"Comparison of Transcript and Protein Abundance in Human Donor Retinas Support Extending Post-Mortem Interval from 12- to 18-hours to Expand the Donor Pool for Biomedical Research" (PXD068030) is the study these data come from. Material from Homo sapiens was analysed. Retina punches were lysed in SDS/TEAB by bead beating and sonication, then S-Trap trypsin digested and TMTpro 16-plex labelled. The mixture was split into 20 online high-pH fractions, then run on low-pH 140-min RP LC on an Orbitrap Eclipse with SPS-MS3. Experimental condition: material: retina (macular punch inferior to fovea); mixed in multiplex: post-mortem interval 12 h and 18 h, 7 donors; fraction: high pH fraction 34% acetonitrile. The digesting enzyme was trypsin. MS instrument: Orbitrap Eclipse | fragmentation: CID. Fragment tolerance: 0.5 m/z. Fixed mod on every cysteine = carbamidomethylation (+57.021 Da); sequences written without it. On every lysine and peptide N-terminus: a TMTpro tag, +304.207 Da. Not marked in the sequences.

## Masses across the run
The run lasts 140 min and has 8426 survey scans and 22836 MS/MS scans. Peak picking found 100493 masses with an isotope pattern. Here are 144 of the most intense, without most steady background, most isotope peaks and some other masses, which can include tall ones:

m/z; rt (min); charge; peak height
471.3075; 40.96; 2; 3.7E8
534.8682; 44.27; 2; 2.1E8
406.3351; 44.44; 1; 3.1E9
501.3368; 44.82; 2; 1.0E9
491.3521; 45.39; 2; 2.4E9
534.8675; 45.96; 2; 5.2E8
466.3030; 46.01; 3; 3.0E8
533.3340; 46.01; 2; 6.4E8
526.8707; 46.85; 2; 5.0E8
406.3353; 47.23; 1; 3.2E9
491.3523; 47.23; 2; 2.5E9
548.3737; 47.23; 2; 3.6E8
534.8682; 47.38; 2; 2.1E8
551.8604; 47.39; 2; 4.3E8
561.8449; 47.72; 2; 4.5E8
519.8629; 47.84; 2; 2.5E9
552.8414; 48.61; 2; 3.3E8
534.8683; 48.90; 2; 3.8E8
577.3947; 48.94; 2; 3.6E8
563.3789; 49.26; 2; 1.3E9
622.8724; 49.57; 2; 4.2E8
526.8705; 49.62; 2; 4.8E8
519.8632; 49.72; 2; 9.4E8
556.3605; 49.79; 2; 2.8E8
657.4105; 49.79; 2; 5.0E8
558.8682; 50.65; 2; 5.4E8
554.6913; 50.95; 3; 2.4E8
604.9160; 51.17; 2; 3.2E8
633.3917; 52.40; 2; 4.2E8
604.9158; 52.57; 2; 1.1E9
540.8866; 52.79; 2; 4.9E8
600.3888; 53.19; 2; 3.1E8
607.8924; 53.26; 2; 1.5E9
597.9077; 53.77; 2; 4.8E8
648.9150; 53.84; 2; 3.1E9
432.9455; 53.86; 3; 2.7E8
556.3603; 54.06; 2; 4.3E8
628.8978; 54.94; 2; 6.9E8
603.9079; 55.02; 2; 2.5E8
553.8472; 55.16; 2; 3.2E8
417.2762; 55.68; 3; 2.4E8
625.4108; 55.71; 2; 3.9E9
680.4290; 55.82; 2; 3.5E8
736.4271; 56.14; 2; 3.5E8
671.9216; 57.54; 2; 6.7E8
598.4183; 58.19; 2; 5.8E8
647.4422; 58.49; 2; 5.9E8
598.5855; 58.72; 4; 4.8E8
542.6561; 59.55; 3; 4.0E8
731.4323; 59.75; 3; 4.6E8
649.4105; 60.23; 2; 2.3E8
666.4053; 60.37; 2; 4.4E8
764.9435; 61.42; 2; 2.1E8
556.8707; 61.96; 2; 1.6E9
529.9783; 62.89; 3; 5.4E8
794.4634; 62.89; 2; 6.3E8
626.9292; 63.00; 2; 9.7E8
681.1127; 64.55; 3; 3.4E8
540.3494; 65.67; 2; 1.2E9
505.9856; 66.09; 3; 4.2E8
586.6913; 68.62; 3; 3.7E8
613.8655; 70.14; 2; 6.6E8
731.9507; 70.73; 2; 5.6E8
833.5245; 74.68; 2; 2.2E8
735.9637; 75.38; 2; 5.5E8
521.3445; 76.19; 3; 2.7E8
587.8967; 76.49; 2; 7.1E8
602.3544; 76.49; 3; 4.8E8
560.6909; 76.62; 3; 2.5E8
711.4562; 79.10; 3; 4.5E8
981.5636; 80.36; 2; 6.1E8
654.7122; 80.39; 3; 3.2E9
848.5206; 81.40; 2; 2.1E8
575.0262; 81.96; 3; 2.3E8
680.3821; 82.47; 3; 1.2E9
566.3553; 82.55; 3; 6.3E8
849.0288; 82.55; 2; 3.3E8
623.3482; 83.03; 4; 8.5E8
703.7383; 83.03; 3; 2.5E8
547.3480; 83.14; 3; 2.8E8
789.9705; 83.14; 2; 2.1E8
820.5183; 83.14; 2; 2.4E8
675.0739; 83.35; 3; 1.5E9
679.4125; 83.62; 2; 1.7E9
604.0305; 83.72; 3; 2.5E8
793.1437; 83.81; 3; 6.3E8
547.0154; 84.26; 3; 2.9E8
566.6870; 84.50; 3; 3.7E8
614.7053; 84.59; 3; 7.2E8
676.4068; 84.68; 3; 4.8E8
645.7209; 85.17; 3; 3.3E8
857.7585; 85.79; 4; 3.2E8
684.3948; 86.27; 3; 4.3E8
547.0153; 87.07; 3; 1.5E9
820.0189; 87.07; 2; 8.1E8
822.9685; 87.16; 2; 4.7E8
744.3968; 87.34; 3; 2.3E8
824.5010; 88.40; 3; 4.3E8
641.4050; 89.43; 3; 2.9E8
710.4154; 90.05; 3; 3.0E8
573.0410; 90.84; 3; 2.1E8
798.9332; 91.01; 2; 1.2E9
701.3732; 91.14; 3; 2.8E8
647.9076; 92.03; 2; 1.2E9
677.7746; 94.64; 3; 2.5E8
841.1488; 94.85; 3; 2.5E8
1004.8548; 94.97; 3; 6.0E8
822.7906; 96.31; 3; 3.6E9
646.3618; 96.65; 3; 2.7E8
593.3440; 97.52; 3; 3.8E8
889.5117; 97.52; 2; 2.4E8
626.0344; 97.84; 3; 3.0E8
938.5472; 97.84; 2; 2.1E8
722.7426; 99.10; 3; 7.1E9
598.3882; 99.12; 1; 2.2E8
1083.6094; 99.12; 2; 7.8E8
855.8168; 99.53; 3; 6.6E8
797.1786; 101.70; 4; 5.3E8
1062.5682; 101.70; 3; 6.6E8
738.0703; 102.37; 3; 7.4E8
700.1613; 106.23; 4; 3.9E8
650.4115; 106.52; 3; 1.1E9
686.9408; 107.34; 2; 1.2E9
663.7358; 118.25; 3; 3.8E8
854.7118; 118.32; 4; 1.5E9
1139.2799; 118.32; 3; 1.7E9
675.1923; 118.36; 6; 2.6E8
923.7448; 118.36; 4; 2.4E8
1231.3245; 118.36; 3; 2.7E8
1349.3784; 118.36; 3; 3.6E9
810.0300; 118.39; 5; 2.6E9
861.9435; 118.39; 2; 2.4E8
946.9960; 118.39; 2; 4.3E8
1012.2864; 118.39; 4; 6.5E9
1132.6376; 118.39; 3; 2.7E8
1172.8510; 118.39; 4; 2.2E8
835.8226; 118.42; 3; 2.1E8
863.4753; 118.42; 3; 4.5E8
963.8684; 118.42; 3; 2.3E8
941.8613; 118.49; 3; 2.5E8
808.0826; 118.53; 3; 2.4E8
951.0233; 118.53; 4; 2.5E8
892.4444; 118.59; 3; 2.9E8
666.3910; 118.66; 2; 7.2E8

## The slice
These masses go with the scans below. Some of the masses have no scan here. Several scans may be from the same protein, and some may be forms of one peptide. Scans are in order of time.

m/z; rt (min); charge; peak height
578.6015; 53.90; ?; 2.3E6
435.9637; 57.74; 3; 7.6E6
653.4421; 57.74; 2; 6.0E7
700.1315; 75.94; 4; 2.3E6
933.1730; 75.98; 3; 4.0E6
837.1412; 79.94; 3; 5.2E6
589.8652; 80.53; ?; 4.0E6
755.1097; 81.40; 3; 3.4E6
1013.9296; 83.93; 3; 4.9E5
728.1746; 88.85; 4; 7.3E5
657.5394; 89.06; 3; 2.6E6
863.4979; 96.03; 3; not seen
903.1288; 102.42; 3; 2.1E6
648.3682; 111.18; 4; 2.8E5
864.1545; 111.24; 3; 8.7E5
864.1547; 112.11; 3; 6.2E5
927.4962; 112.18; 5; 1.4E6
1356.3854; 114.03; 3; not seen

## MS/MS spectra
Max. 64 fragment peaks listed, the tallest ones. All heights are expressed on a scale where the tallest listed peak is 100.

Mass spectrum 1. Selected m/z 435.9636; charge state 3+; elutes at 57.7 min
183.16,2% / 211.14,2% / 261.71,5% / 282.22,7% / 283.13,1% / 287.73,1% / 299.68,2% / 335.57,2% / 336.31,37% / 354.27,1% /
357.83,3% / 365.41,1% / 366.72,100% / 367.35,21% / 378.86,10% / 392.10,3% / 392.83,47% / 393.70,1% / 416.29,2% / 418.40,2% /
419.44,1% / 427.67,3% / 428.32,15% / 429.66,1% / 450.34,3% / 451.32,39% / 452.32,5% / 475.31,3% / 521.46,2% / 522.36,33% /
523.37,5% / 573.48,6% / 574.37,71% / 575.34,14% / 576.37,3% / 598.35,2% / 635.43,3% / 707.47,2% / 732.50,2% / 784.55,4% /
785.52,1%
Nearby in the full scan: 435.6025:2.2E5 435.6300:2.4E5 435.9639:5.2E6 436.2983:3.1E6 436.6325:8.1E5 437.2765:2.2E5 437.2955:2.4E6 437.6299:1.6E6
Interpretation: GIVPLAK
ID confidence: 99%
From: Protein disulfide-isomerase A3 (PDIA3, P30101) (or a close relative)
Peak assignments: 451.32 [y1], 522.36 [y2], 261.71 [y2²⁺], 635.43 [y3], 732.50 [y4], 366.72 [y4²⁺], 416.29 [y5²⁺], 475.31 [b2], 574.37 [b3], 336.31 [b4²⁺], 784.55 [b5], 392.83 [b5²⁺], 428.32 [b6²⁺], 452.32 [y1 13C], 523.37 [y2 13C], 575.34 [b3 13C], 785.52 [b5 13C]

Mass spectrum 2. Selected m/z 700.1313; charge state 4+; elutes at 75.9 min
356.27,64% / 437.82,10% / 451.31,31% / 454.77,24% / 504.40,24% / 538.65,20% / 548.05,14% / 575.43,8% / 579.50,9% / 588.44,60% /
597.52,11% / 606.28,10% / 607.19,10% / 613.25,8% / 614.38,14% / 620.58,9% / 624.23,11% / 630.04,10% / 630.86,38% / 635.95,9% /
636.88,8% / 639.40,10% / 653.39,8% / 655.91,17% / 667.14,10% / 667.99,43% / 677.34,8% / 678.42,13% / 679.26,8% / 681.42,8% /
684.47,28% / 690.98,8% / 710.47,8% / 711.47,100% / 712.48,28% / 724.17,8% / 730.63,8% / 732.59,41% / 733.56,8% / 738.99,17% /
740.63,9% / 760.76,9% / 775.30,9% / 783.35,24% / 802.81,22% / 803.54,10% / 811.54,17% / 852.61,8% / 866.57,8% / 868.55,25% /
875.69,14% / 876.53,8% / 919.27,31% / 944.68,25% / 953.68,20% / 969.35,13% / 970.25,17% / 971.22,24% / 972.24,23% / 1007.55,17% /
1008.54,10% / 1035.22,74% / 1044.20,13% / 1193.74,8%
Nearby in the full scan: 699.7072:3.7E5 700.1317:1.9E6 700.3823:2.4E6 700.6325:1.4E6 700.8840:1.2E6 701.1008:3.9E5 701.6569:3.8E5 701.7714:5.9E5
Interpretation: SNFIAAVSVQAAGTQSSYPYK
ID confidence: 99%
From: Ribokinase (RBKS, Q9H477)
Peak assignments: 451.31 [y1], 614.38 [y2], 711.47 [y3], 356.27 [y3²⁺], 437.82 [y4²⁺], 639.40 [y8²⁺], 667.99 [y9²⁺], 738.99 [y11²⁺], 852.61 [y13²⁺], 653.39 [b3], 1007.55 [b7], 1193.74 [b9], 732.59 [b12²⁺], 811.54 [b14²⁺], 875.69 [b15²⁺], 919.27 [b16²⁺], 1044.20 [b18²⁺], 866.57 [b15-H2O²⁺], 953.68 [b17-H2O²⁺], 1035.22 [b18-H2O²⁺], 802.81 [y12²⁺ or b14-H2O²⁺], 712.48 [y3 13C], 1008.54 [b7 13C]

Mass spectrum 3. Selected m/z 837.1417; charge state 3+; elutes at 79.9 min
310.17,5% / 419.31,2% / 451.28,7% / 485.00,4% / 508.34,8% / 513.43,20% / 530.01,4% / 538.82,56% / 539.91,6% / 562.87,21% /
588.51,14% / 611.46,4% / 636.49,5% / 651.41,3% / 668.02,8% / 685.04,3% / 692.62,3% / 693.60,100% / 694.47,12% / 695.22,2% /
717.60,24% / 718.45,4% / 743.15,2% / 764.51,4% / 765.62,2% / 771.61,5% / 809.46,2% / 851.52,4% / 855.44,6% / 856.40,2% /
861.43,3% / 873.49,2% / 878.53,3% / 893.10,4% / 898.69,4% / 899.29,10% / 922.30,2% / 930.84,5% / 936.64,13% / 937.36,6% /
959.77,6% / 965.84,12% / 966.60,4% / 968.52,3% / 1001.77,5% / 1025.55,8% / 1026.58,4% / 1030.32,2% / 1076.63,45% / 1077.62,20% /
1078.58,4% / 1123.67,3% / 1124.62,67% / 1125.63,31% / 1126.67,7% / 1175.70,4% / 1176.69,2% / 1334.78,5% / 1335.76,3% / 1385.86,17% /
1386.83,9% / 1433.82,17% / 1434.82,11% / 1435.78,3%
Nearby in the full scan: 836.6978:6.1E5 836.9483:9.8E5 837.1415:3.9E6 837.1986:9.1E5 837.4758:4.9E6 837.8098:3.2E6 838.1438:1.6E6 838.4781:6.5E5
Interpretation: NWSYLGVPIVPQSQQGK
ID confidence: 99%
From: Syntaxin-binding protein 3 (STXBP3, O00186)
Peak assignments: 451.28 [y1], 508.34 [y2], 636.49 [y3], 764.51 [y4], 851.52 [y5], 1076.63 [y7], 538.82 [y7²⁺], 1175.70 [y8], 588.51 [y8²⁺], 1385.86 [y10], 693.60 [y10²⁺], 743.15 [y11²⁺], 771.61 [y12²⁺], 419.31 [b1], 855.44 [b4], 968.52 [b5], 1025.55 [b6], 513.43 [b6²⁺], 1124.62 [b7], 562.87 [b7²⁺], 611.46 [b8²⁺], 1334.78 [b9], 668.02 [b9²⁺], 1433.82 [b10], 717.60 [b10²⁺], 873.49 [b13²⁺], 1001.77 [b15²⁺], 765.62 [y4 13C], 856.40 [b4 13C], 1026.58 [b6 13C], 1077.62 [y7 13C], 1125.63 [b7 13C], 1176.69 [y8 13C], 1335.76 [b9 13C], 1386.83 [y10 13C], 1434.82 [b10 13C]

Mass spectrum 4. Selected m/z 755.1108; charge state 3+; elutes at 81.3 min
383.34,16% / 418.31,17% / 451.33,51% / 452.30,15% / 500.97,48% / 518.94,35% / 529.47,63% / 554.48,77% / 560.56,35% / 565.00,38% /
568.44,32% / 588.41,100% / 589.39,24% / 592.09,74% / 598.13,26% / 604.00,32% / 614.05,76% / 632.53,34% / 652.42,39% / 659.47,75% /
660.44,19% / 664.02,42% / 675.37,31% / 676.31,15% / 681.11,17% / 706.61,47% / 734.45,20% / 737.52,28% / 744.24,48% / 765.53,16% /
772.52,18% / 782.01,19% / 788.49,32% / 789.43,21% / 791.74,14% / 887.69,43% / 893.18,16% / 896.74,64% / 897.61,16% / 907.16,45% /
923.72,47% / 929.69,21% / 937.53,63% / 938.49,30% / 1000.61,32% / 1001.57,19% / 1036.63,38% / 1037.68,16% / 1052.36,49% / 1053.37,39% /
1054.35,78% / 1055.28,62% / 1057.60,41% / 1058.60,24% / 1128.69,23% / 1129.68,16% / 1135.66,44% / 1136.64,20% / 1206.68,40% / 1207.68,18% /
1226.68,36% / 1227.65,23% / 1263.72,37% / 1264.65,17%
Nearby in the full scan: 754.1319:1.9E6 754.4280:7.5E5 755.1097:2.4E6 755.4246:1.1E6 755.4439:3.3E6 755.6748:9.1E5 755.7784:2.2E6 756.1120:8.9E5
Interpretation: IYAIGDVVAGPMLAHK
ID confidence: 99%
From: Dihydrolipoyl dehydrogenase, mitochondrial (DLD, P09622)
Peak assignments: 451.33 [y1], 588.41 [y2], 659.47 [y3], 772.52 [y4], 1000.61 [y6], 1057.60 [y7], 529.47 [y7²⁺], 1128.69 [y8], 565.00 [y8²⁺], 664.02 [y10²⁺], 923.72 [y15²⁺], 418.31 [b1], 652.42 [b3], 765.53 [b4], 383.34 [b4²⁺], 937.53 [b6], 1036.63 [b7], 1135.66 [b8], 568.44 [b8²⁺], 1206.68 [b9], 604.00 [b9²⁺], 1263.72 [b10], 632.53 [b10²⁺], 681.11 [b11²⁺], 907.16 [b15²⁺], 737.52 [a4 or b12-H2O²⁺], 452.30 [y1 13C], 589.39 [y2 13C], 660.44 [y3 13C], 938.49 [b6 13C], 1001.57 [y6 13C], 1037.68 [b7 13C], 1058.60 [y7 13C], 1129.68 [y8 13C], 1136.64 [b8 13C], 1207.68 [b9 13C], 1264.65 [b10 13C]

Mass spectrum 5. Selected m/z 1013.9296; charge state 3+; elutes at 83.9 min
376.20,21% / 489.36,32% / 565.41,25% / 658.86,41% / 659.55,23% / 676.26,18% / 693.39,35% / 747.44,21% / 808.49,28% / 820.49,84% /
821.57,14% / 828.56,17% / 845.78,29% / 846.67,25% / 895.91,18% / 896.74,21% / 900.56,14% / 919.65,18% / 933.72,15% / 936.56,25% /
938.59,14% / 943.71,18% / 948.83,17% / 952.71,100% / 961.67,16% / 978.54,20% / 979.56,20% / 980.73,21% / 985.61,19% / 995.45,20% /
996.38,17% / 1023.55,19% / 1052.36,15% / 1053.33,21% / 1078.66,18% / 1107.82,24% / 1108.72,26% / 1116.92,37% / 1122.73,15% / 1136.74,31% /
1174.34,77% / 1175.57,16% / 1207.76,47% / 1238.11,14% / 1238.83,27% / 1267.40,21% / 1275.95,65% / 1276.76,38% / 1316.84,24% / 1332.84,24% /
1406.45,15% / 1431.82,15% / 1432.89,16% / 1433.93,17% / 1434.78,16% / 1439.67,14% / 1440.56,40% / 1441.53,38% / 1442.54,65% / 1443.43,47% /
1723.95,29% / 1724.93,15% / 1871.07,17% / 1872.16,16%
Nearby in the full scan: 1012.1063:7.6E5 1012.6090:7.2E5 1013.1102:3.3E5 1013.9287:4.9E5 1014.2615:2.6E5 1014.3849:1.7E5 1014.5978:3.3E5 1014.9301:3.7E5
Interpretation: ALPGQLKPFETLLSQN(deam)QGGK
ID confidence: 98%
From: Glutathione S-transferase P (GSTP1, P09211)
Peak assignments: 565.41 [y3], 693.39 [y4], 808.49 [y5], 936.56 [y6], 1023.55 [y7], 1136.74 [y8], 676.26 [y10²⁺], 1723.95 [y13], 1078.66 [y14²⁺], 1275.95 [y18²⁺], 1332.84 [y19²⁺], 376.20 [b1], 489.36 [b2], 1316.84 [b7], 658.86 [b7²⁺], 845.78 [b10²⁺], 895.91 [b11²⁺], 952.71 [b12²⁺], 1116.92 [b15²⁺], 1174.34 [b16²⁺], 1238.11 [b17²⁺], 943.71 [b12-H2O²⁺], 1107.82 [b15-H2O²⁺], 1724.93 [y13 13C]

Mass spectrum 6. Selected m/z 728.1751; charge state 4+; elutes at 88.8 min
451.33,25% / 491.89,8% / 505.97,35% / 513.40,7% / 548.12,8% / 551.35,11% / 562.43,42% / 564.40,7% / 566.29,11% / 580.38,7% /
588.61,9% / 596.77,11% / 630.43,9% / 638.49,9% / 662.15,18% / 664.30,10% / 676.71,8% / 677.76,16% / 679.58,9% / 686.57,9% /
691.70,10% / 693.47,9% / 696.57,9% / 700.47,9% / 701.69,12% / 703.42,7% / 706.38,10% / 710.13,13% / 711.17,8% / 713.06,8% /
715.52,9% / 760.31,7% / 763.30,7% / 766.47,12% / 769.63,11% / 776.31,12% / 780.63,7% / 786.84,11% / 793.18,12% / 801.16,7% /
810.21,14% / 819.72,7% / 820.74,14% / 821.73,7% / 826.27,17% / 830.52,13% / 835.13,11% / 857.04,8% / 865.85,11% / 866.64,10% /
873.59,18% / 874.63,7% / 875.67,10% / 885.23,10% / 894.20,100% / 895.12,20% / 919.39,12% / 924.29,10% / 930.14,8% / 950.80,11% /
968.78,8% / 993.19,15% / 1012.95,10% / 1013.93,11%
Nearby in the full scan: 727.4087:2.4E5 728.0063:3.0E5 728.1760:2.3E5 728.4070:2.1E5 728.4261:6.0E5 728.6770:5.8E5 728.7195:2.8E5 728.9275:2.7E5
Interpretation: LVTLAAHLPAEFTPAVHASLDK
ID confidence: 99%
From: Hemoglobin subunit alpha (HBA1, P69905) (or a close relative)
Peak assignments: 451.33 [y1], 566.29 [y2], 679.58 [y3], 766.47 [y4], 810.21 [y12²⁺], 894.20 [y14²⁺], 950.80 [y15²⁺], 873.59 [b6], 505.97 [b7²⁺], 562.43 [b8²⁺], 835.13 [b13²⁺], 968.78 [b16²⁺], 874.63 [b6 13C]

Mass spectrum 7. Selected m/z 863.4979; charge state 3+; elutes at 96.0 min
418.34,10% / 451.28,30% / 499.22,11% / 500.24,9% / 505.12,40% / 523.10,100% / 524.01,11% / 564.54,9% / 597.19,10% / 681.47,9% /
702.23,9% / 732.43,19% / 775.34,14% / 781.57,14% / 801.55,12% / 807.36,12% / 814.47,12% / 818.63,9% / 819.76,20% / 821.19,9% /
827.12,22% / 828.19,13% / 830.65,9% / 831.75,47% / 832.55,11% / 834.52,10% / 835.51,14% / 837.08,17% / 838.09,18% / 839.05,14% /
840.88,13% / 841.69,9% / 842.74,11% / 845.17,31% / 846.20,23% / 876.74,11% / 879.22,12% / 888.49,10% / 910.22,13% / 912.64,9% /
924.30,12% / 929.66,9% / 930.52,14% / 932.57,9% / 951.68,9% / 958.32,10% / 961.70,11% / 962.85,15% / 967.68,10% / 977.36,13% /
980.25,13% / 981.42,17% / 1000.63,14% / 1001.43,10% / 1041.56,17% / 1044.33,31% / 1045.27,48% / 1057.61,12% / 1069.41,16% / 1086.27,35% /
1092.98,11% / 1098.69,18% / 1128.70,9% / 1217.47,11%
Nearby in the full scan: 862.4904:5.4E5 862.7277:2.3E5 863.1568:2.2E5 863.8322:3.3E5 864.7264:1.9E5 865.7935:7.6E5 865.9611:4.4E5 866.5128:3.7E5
Compared with scan 4, this peptide measures about 325.16 Da heavier. The peaks in common include that scan's b1, y1, y6, y7 and y8. Shifted by that mass, divided by the ion's charge: scan 4's y15²⁺ to 1086.27 (y18²⁺ here).
Interpretation: IPN(deam)IYAIGDVVAGPMLAHK
ID confidence: 50%
Runners-up: none of these (50%)
From: Dihydrolipoyl dehydrogenase, mitochondrial (DLD, P09622), if the peptide is right
Peak assignments: 451.28 [y1], 1000.63 [y6], 1057.61 [y7], 1128.70 [y8], 980.25 [y16²⁺], 1086.27 [y18²⁺], 418.34 [b1], 681.47 [b10²⁺], 888.49 [b5-H2O], 1001.43 [y6 13C]

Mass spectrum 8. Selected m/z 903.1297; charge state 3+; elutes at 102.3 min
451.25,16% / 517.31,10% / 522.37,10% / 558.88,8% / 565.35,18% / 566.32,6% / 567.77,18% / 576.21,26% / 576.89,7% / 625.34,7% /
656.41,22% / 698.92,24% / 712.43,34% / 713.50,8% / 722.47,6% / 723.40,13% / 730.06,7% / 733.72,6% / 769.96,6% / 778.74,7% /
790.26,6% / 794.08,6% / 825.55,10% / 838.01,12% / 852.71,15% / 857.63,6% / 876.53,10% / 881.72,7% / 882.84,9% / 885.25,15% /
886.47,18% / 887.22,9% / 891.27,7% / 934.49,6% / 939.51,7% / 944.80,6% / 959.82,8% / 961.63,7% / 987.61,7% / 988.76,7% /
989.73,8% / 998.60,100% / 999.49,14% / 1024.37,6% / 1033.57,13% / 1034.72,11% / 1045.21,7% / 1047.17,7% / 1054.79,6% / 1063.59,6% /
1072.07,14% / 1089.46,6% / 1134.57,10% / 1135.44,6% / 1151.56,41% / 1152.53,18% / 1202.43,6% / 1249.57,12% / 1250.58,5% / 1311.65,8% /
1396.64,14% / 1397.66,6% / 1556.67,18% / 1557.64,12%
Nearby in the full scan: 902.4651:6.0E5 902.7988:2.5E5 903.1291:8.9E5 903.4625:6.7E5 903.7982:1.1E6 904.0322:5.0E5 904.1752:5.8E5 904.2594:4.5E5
Interpretation: AAYIYFTDFCPDNLFNK
ID confidence: 99%
From: Syntaxin-binding protein 3 (STXBP3, O00186)
Peak assignments: 451.25 [y1], 565.35 [y2], 712.43 [y3], 825.55 [y4], 939.51 [y5], 1151.56 [y7], 576.21 [y7²⁺], 1311.65 [y8], 656.41 [y8²⁺], 730.06 [y9²⁺], 838.01 [y11²⁺], 723.40 [b4], 886.47 [b5], 1033.57 [b6], 517.31 [b6²⁺], 1134.57 [b7], 1249.57 [b8], 625.34 [b8²⁺], 1396.64 [b9], 698.92 [b9²⁺], 1556.67 [b10], 885.25 [b12²⁺], 998.60 [b14²⁺], 1072.07 [b15²⁺], 769.96 [b10-H2O²⁺], 566.32 [y2 13C], 713.50 [y3 13C], 1135.44 [b7 13C], 1152.53 [y7 13C], 1250.58 [b8 13C], 1397.66 [b9 13C], 1557.64 [b10 13C]

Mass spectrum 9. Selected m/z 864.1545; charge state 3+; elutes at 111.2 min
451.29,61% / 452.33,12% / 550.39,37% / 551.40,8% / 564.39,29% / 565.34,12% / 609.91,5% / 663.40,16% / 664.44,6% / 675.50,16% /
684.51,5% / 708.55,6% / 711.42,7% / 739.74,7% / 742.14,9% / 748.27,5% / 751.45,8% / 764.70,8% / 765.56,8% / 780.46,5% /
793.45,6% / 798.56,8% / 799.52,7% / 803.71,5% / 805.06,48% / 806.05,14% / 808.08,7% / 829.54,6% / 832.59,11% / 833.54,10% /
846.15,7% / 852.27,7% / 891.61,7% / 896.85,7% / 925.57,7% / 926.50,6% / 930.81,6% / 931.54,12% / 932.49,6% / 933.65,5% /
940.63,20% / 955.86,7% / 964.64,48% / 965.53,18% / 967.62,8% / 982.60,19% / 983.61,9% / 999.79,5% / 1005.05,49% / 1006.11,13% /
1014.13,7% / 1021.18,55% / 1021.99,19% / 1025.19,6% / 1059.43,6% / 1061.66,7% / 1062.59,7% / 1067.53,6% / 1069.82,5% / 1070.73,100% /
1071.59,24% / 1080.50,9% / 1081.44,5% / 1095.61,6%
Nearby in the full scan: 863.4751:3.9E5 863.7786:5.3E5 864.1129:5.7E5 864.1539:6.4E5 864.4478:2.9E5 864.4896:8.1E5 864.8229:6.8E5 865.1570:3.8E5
Interpretation: IM(ox)CEILSSLQIGDFLVK
ID confidence: 99%
From: Histidine--tRNA ligase, cytoplasmic (HARS1, P12081)
Peak assignments: 451.29 [y1], 550.39 [y2], 663.40 [y3], 925.57 [y5], 982.60 [y6], 1095.61 [y7], 967.62 [b5], 1080.50 [b6], 805.06 [b11²⁺], 964.64 [b14²⁺], 1021.18 [b15²⁺], 1070.73 [b16²⁺], 1062.59 [b6-H2O], 675.50 [b9-H2O²⁺], 452.33 [y1 13C], 551.40 [y2 13C], 664.44 [y3 13C], 983.61 [y6 13C], 1081.44 [b6 13C]

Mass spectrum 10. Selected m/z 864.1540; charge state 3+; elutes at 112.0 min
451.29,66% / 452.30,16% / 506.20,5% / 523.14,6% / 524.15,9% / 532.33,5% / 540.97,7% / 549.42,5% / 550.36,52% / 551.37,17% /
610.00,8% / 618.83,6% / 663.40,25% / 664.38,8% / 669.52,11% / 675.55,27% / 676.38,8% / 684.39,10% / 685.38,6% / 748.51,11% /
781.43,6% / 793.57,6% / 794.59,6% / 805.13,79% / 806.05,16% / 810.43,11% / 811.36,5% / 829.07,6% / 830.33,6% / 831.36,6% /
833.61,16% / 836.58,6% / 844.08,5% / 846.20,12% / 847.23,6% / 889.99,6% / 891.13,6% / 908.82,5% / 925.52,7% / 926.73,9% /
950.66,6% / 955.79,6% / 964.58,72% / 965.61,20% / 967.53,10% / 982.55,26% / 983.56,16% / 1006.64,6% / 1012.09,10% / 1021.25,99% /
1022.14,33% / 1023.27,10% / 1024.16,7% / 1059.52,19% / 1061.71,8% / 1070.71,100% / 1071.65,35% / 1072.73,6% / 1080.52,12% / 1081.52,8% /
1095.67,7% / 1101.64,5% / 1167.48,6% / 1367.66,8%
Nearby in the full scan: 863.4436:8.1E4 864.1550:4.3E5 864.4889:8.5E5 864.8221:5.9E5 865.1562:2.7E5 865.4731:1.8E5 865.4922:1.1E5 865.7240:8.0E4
The same precursor as scan 9. Shared peaks include scan 9's b15²⁺, b16²⁺, y1, y2, y3, y5, y6 and y7.
Interpretation: IM(ox)CEILSSLQIGDFLVK
ID confidence: 99%
From: Histidine--tRNA ligase, cytoplasmic (HARS1, P12081)
Peak assignments: 451.29 [y1], 550.36 [y2], 663.40 [y3], 810.43 [y4], 925.52 [y5], 982.55 [y6], 1095.67 [y7], 967.53 [b5], 1080.52 [b6], 1167.48 [b7], 1367.66 [b9], 684.39 [b9²⁺], 748.51 [b10²⁺], 805.13 [b11²⁺], 833.61 [b12²⁺], 964.58 [b14²⁺], 1021.25 [b15²⁺], 1070.71 [b16²⁺], 532.33 [y2-H2O], 793.57 [y4-NH3], 618.83 [b8-H2O²⁺], 675.55 [b9-H2O²⁺], 1012.09 [b15-H2O²⁺], 1061.71 [b16-H2O²⁺], 452.30 [y1 13C], 551.37 [y2 13C], 664.38 [y3 13C], 811.36 [y4 13C], 983.56 [y6 13C], 1081.52 [b6 13C]

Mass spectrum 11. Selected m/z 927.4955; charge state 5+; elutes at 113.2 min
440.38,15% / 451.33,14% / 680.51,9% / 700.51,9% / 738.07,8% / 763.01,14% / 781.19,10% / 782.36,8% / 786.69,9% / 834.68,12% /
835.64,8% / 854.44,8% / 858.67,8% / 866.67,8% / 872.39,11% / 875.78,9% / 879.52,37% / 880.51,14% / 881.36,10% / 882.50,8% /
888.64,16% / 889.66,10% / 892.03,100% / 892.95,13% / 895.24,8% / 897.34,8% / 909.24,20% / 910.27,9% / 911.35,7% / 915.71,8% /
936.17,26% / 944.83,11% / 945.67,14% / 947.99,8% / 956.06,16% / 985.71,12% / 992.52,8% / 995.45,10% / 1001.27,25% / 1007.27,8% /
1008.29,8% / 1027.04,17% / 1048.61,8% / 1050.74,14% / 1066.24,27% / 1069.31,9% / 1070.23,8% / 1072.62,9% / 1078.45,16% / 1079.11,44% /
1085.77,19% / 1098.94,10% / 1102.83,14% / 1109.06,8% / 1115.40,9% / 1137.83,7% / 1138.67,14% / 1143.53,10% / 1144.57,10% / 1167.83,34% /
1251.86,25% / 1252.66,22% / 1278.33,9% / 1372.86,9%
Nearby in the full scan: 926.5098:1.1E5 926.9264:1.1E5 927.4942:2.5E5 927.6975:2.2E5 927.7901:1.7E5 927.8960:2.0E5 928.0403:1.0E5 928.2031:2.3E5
Interpretation: AMAVLTDHPYASLTLPDDAAADCLFLRPGLPGVPPFLLHR with an M+1 precursor
ID confidence: 85%
Runners-up: none of these (15%)
From: Putative hydrolase DDAH2 (DDAH2, O95865)
Peak assignments: 879.52 [y7], 440.38 [y7²⁺], 700.51 [y13²⁺], 1102.83 [y19²⁺], 1372.86 [y25²⁺], 915.71 [y25³⁺], 1143.53 [b8], 738.07 [b11²⁺], 888.64 [b14²⁺], 1167.83 [b30³⁺], 880.51 [y7 13C]

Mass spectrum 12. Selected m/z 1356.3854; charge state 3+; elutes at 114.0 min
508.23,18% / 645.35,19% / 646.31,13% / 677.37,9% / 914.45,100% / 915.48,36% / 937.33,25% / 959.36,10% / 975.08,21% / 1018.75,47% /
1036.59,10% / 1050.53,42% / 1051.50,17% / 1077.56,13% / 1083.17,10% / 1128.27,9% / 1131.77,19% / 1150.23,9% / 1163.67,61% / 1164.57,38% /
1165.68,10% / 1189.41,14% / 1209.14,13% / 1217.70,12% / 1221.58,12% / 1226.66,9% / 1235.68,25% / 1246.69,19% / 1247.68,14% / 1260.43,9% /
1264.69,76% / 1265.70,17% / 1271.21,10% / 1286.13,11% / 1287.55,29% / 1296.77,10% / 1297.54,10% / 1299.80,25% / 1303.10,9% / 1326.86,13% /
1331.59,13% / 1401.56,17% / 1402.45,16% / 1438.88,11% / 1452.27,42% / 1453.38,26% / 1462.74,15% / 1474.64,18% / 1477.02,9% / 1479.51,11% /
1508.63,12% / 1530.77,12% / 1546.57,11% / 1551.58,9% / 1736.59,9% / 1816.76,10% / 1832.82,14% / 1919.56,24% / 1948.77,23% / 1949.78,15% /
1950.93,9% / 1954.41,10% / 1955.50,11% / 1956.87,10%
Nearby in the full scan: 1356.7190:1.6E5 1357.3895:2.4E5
Interpretation: VTTAMELITPISAGDLLSPDSVLSCLYPGDHGK with an M+1 precursor
ID confidence: 99%
From: THO complex subunit 5 (THOC5, Q13769)
Peak assignments: 508.23 [y2], 645.35 [y3], 914.45 [y6], 1077.56 [y7], 975.08 [y15²⁺], 1018.75 [y16²⁺], 1131.77 [y18²⁺], 1189.41 [y19²⁺], 1217.70 [y20²⁺], 1296.77 [y22²⁺], 1401.56 [y24²⁺], 1452.27 [y25²⁺], 1508.63 [y26²⁺], 677.37 [b4], 937.33 [b6], 1050.53 [b7], 1163.67 [b8], 1264.69 [b9], 959.36 [b16²⁺], 1438.88 [b25²⁺], 1287.55 [y22-H2O²⁺], 1246.69 [b9-H2O], 915.48 [y6 13C], 1051.50 [b7 13C], 1164.57 [b8 13C], 1247.68 [b9-H2O 13C], 1265.70 [b9 13C]

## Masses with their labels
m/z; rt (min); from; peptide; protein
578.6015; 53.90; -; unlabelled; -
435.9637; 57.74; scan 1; GIVPLAK; PDIA3 (or a close relative)
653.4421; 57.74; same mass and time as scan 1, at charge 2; GIVPLAK; PDIA3 (or a close relative)
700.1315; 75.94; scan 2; SNFIAAVSVQAAGTQSSYPYK; RBKS
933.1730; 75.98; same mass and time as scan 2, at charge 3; SNFIAAVSVQAAGTQSSYPYK; RBKS
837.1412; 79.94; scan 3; NWSYLGVPIVPQSQQGK; STXBP3
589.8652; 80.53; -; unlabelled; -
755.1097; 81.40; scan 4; IYAIGDVVAGPMLAHK; DLD
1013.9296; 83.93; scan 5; ALPGQLKPFETLLSQN(deam)QGGK; GSTP1
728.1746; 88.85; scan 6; LVTLAAHLPAEFTPAVHASLDK; HBA1 (or a close relative)
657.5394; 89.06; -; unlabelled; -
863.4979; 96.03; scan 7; IPN(deam)IYAIGDVVAGPMLAHK (uncertain); DLD, if the peptide is right
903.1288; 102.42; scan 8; AAYIYFTDFCPDNLFNK; STXBP3
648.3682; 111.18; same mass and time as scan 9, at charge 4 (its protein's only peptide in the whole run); IM(ox)CEILSSLQIGDFLVK; HARS1 (rests on one peptide)
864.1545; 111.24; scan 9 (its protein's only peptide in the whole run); IM(ox)CEILSSLQIGDFLVK; HARS1 (rests on one peptide)
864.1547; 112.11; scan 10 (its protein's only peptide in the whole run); IM(ox)CEILSSLQIGDFLVK; HARS1 (rests on one peptide)
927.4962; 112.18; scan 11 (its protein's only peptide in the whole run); AMAVLTDHPYASLTLPDDAAADCLFLRPGLPGVPPFLLHR with an M+1 precursor; DDAH2 (rests on one peptide)
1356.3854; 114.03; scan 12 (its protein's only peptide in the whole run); VTTAMELITPISAGDLLSPDSVLSCLYPGDHGK with an M+1 precursor; THOC5 (rests on one peptide)

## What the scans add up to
- Scans 3 and 8: 2 peptides of Syntaxin-binding protein 3 (STXBP3, O00186). These scans cover residues 105-121 and 441-457 of its 592 residues.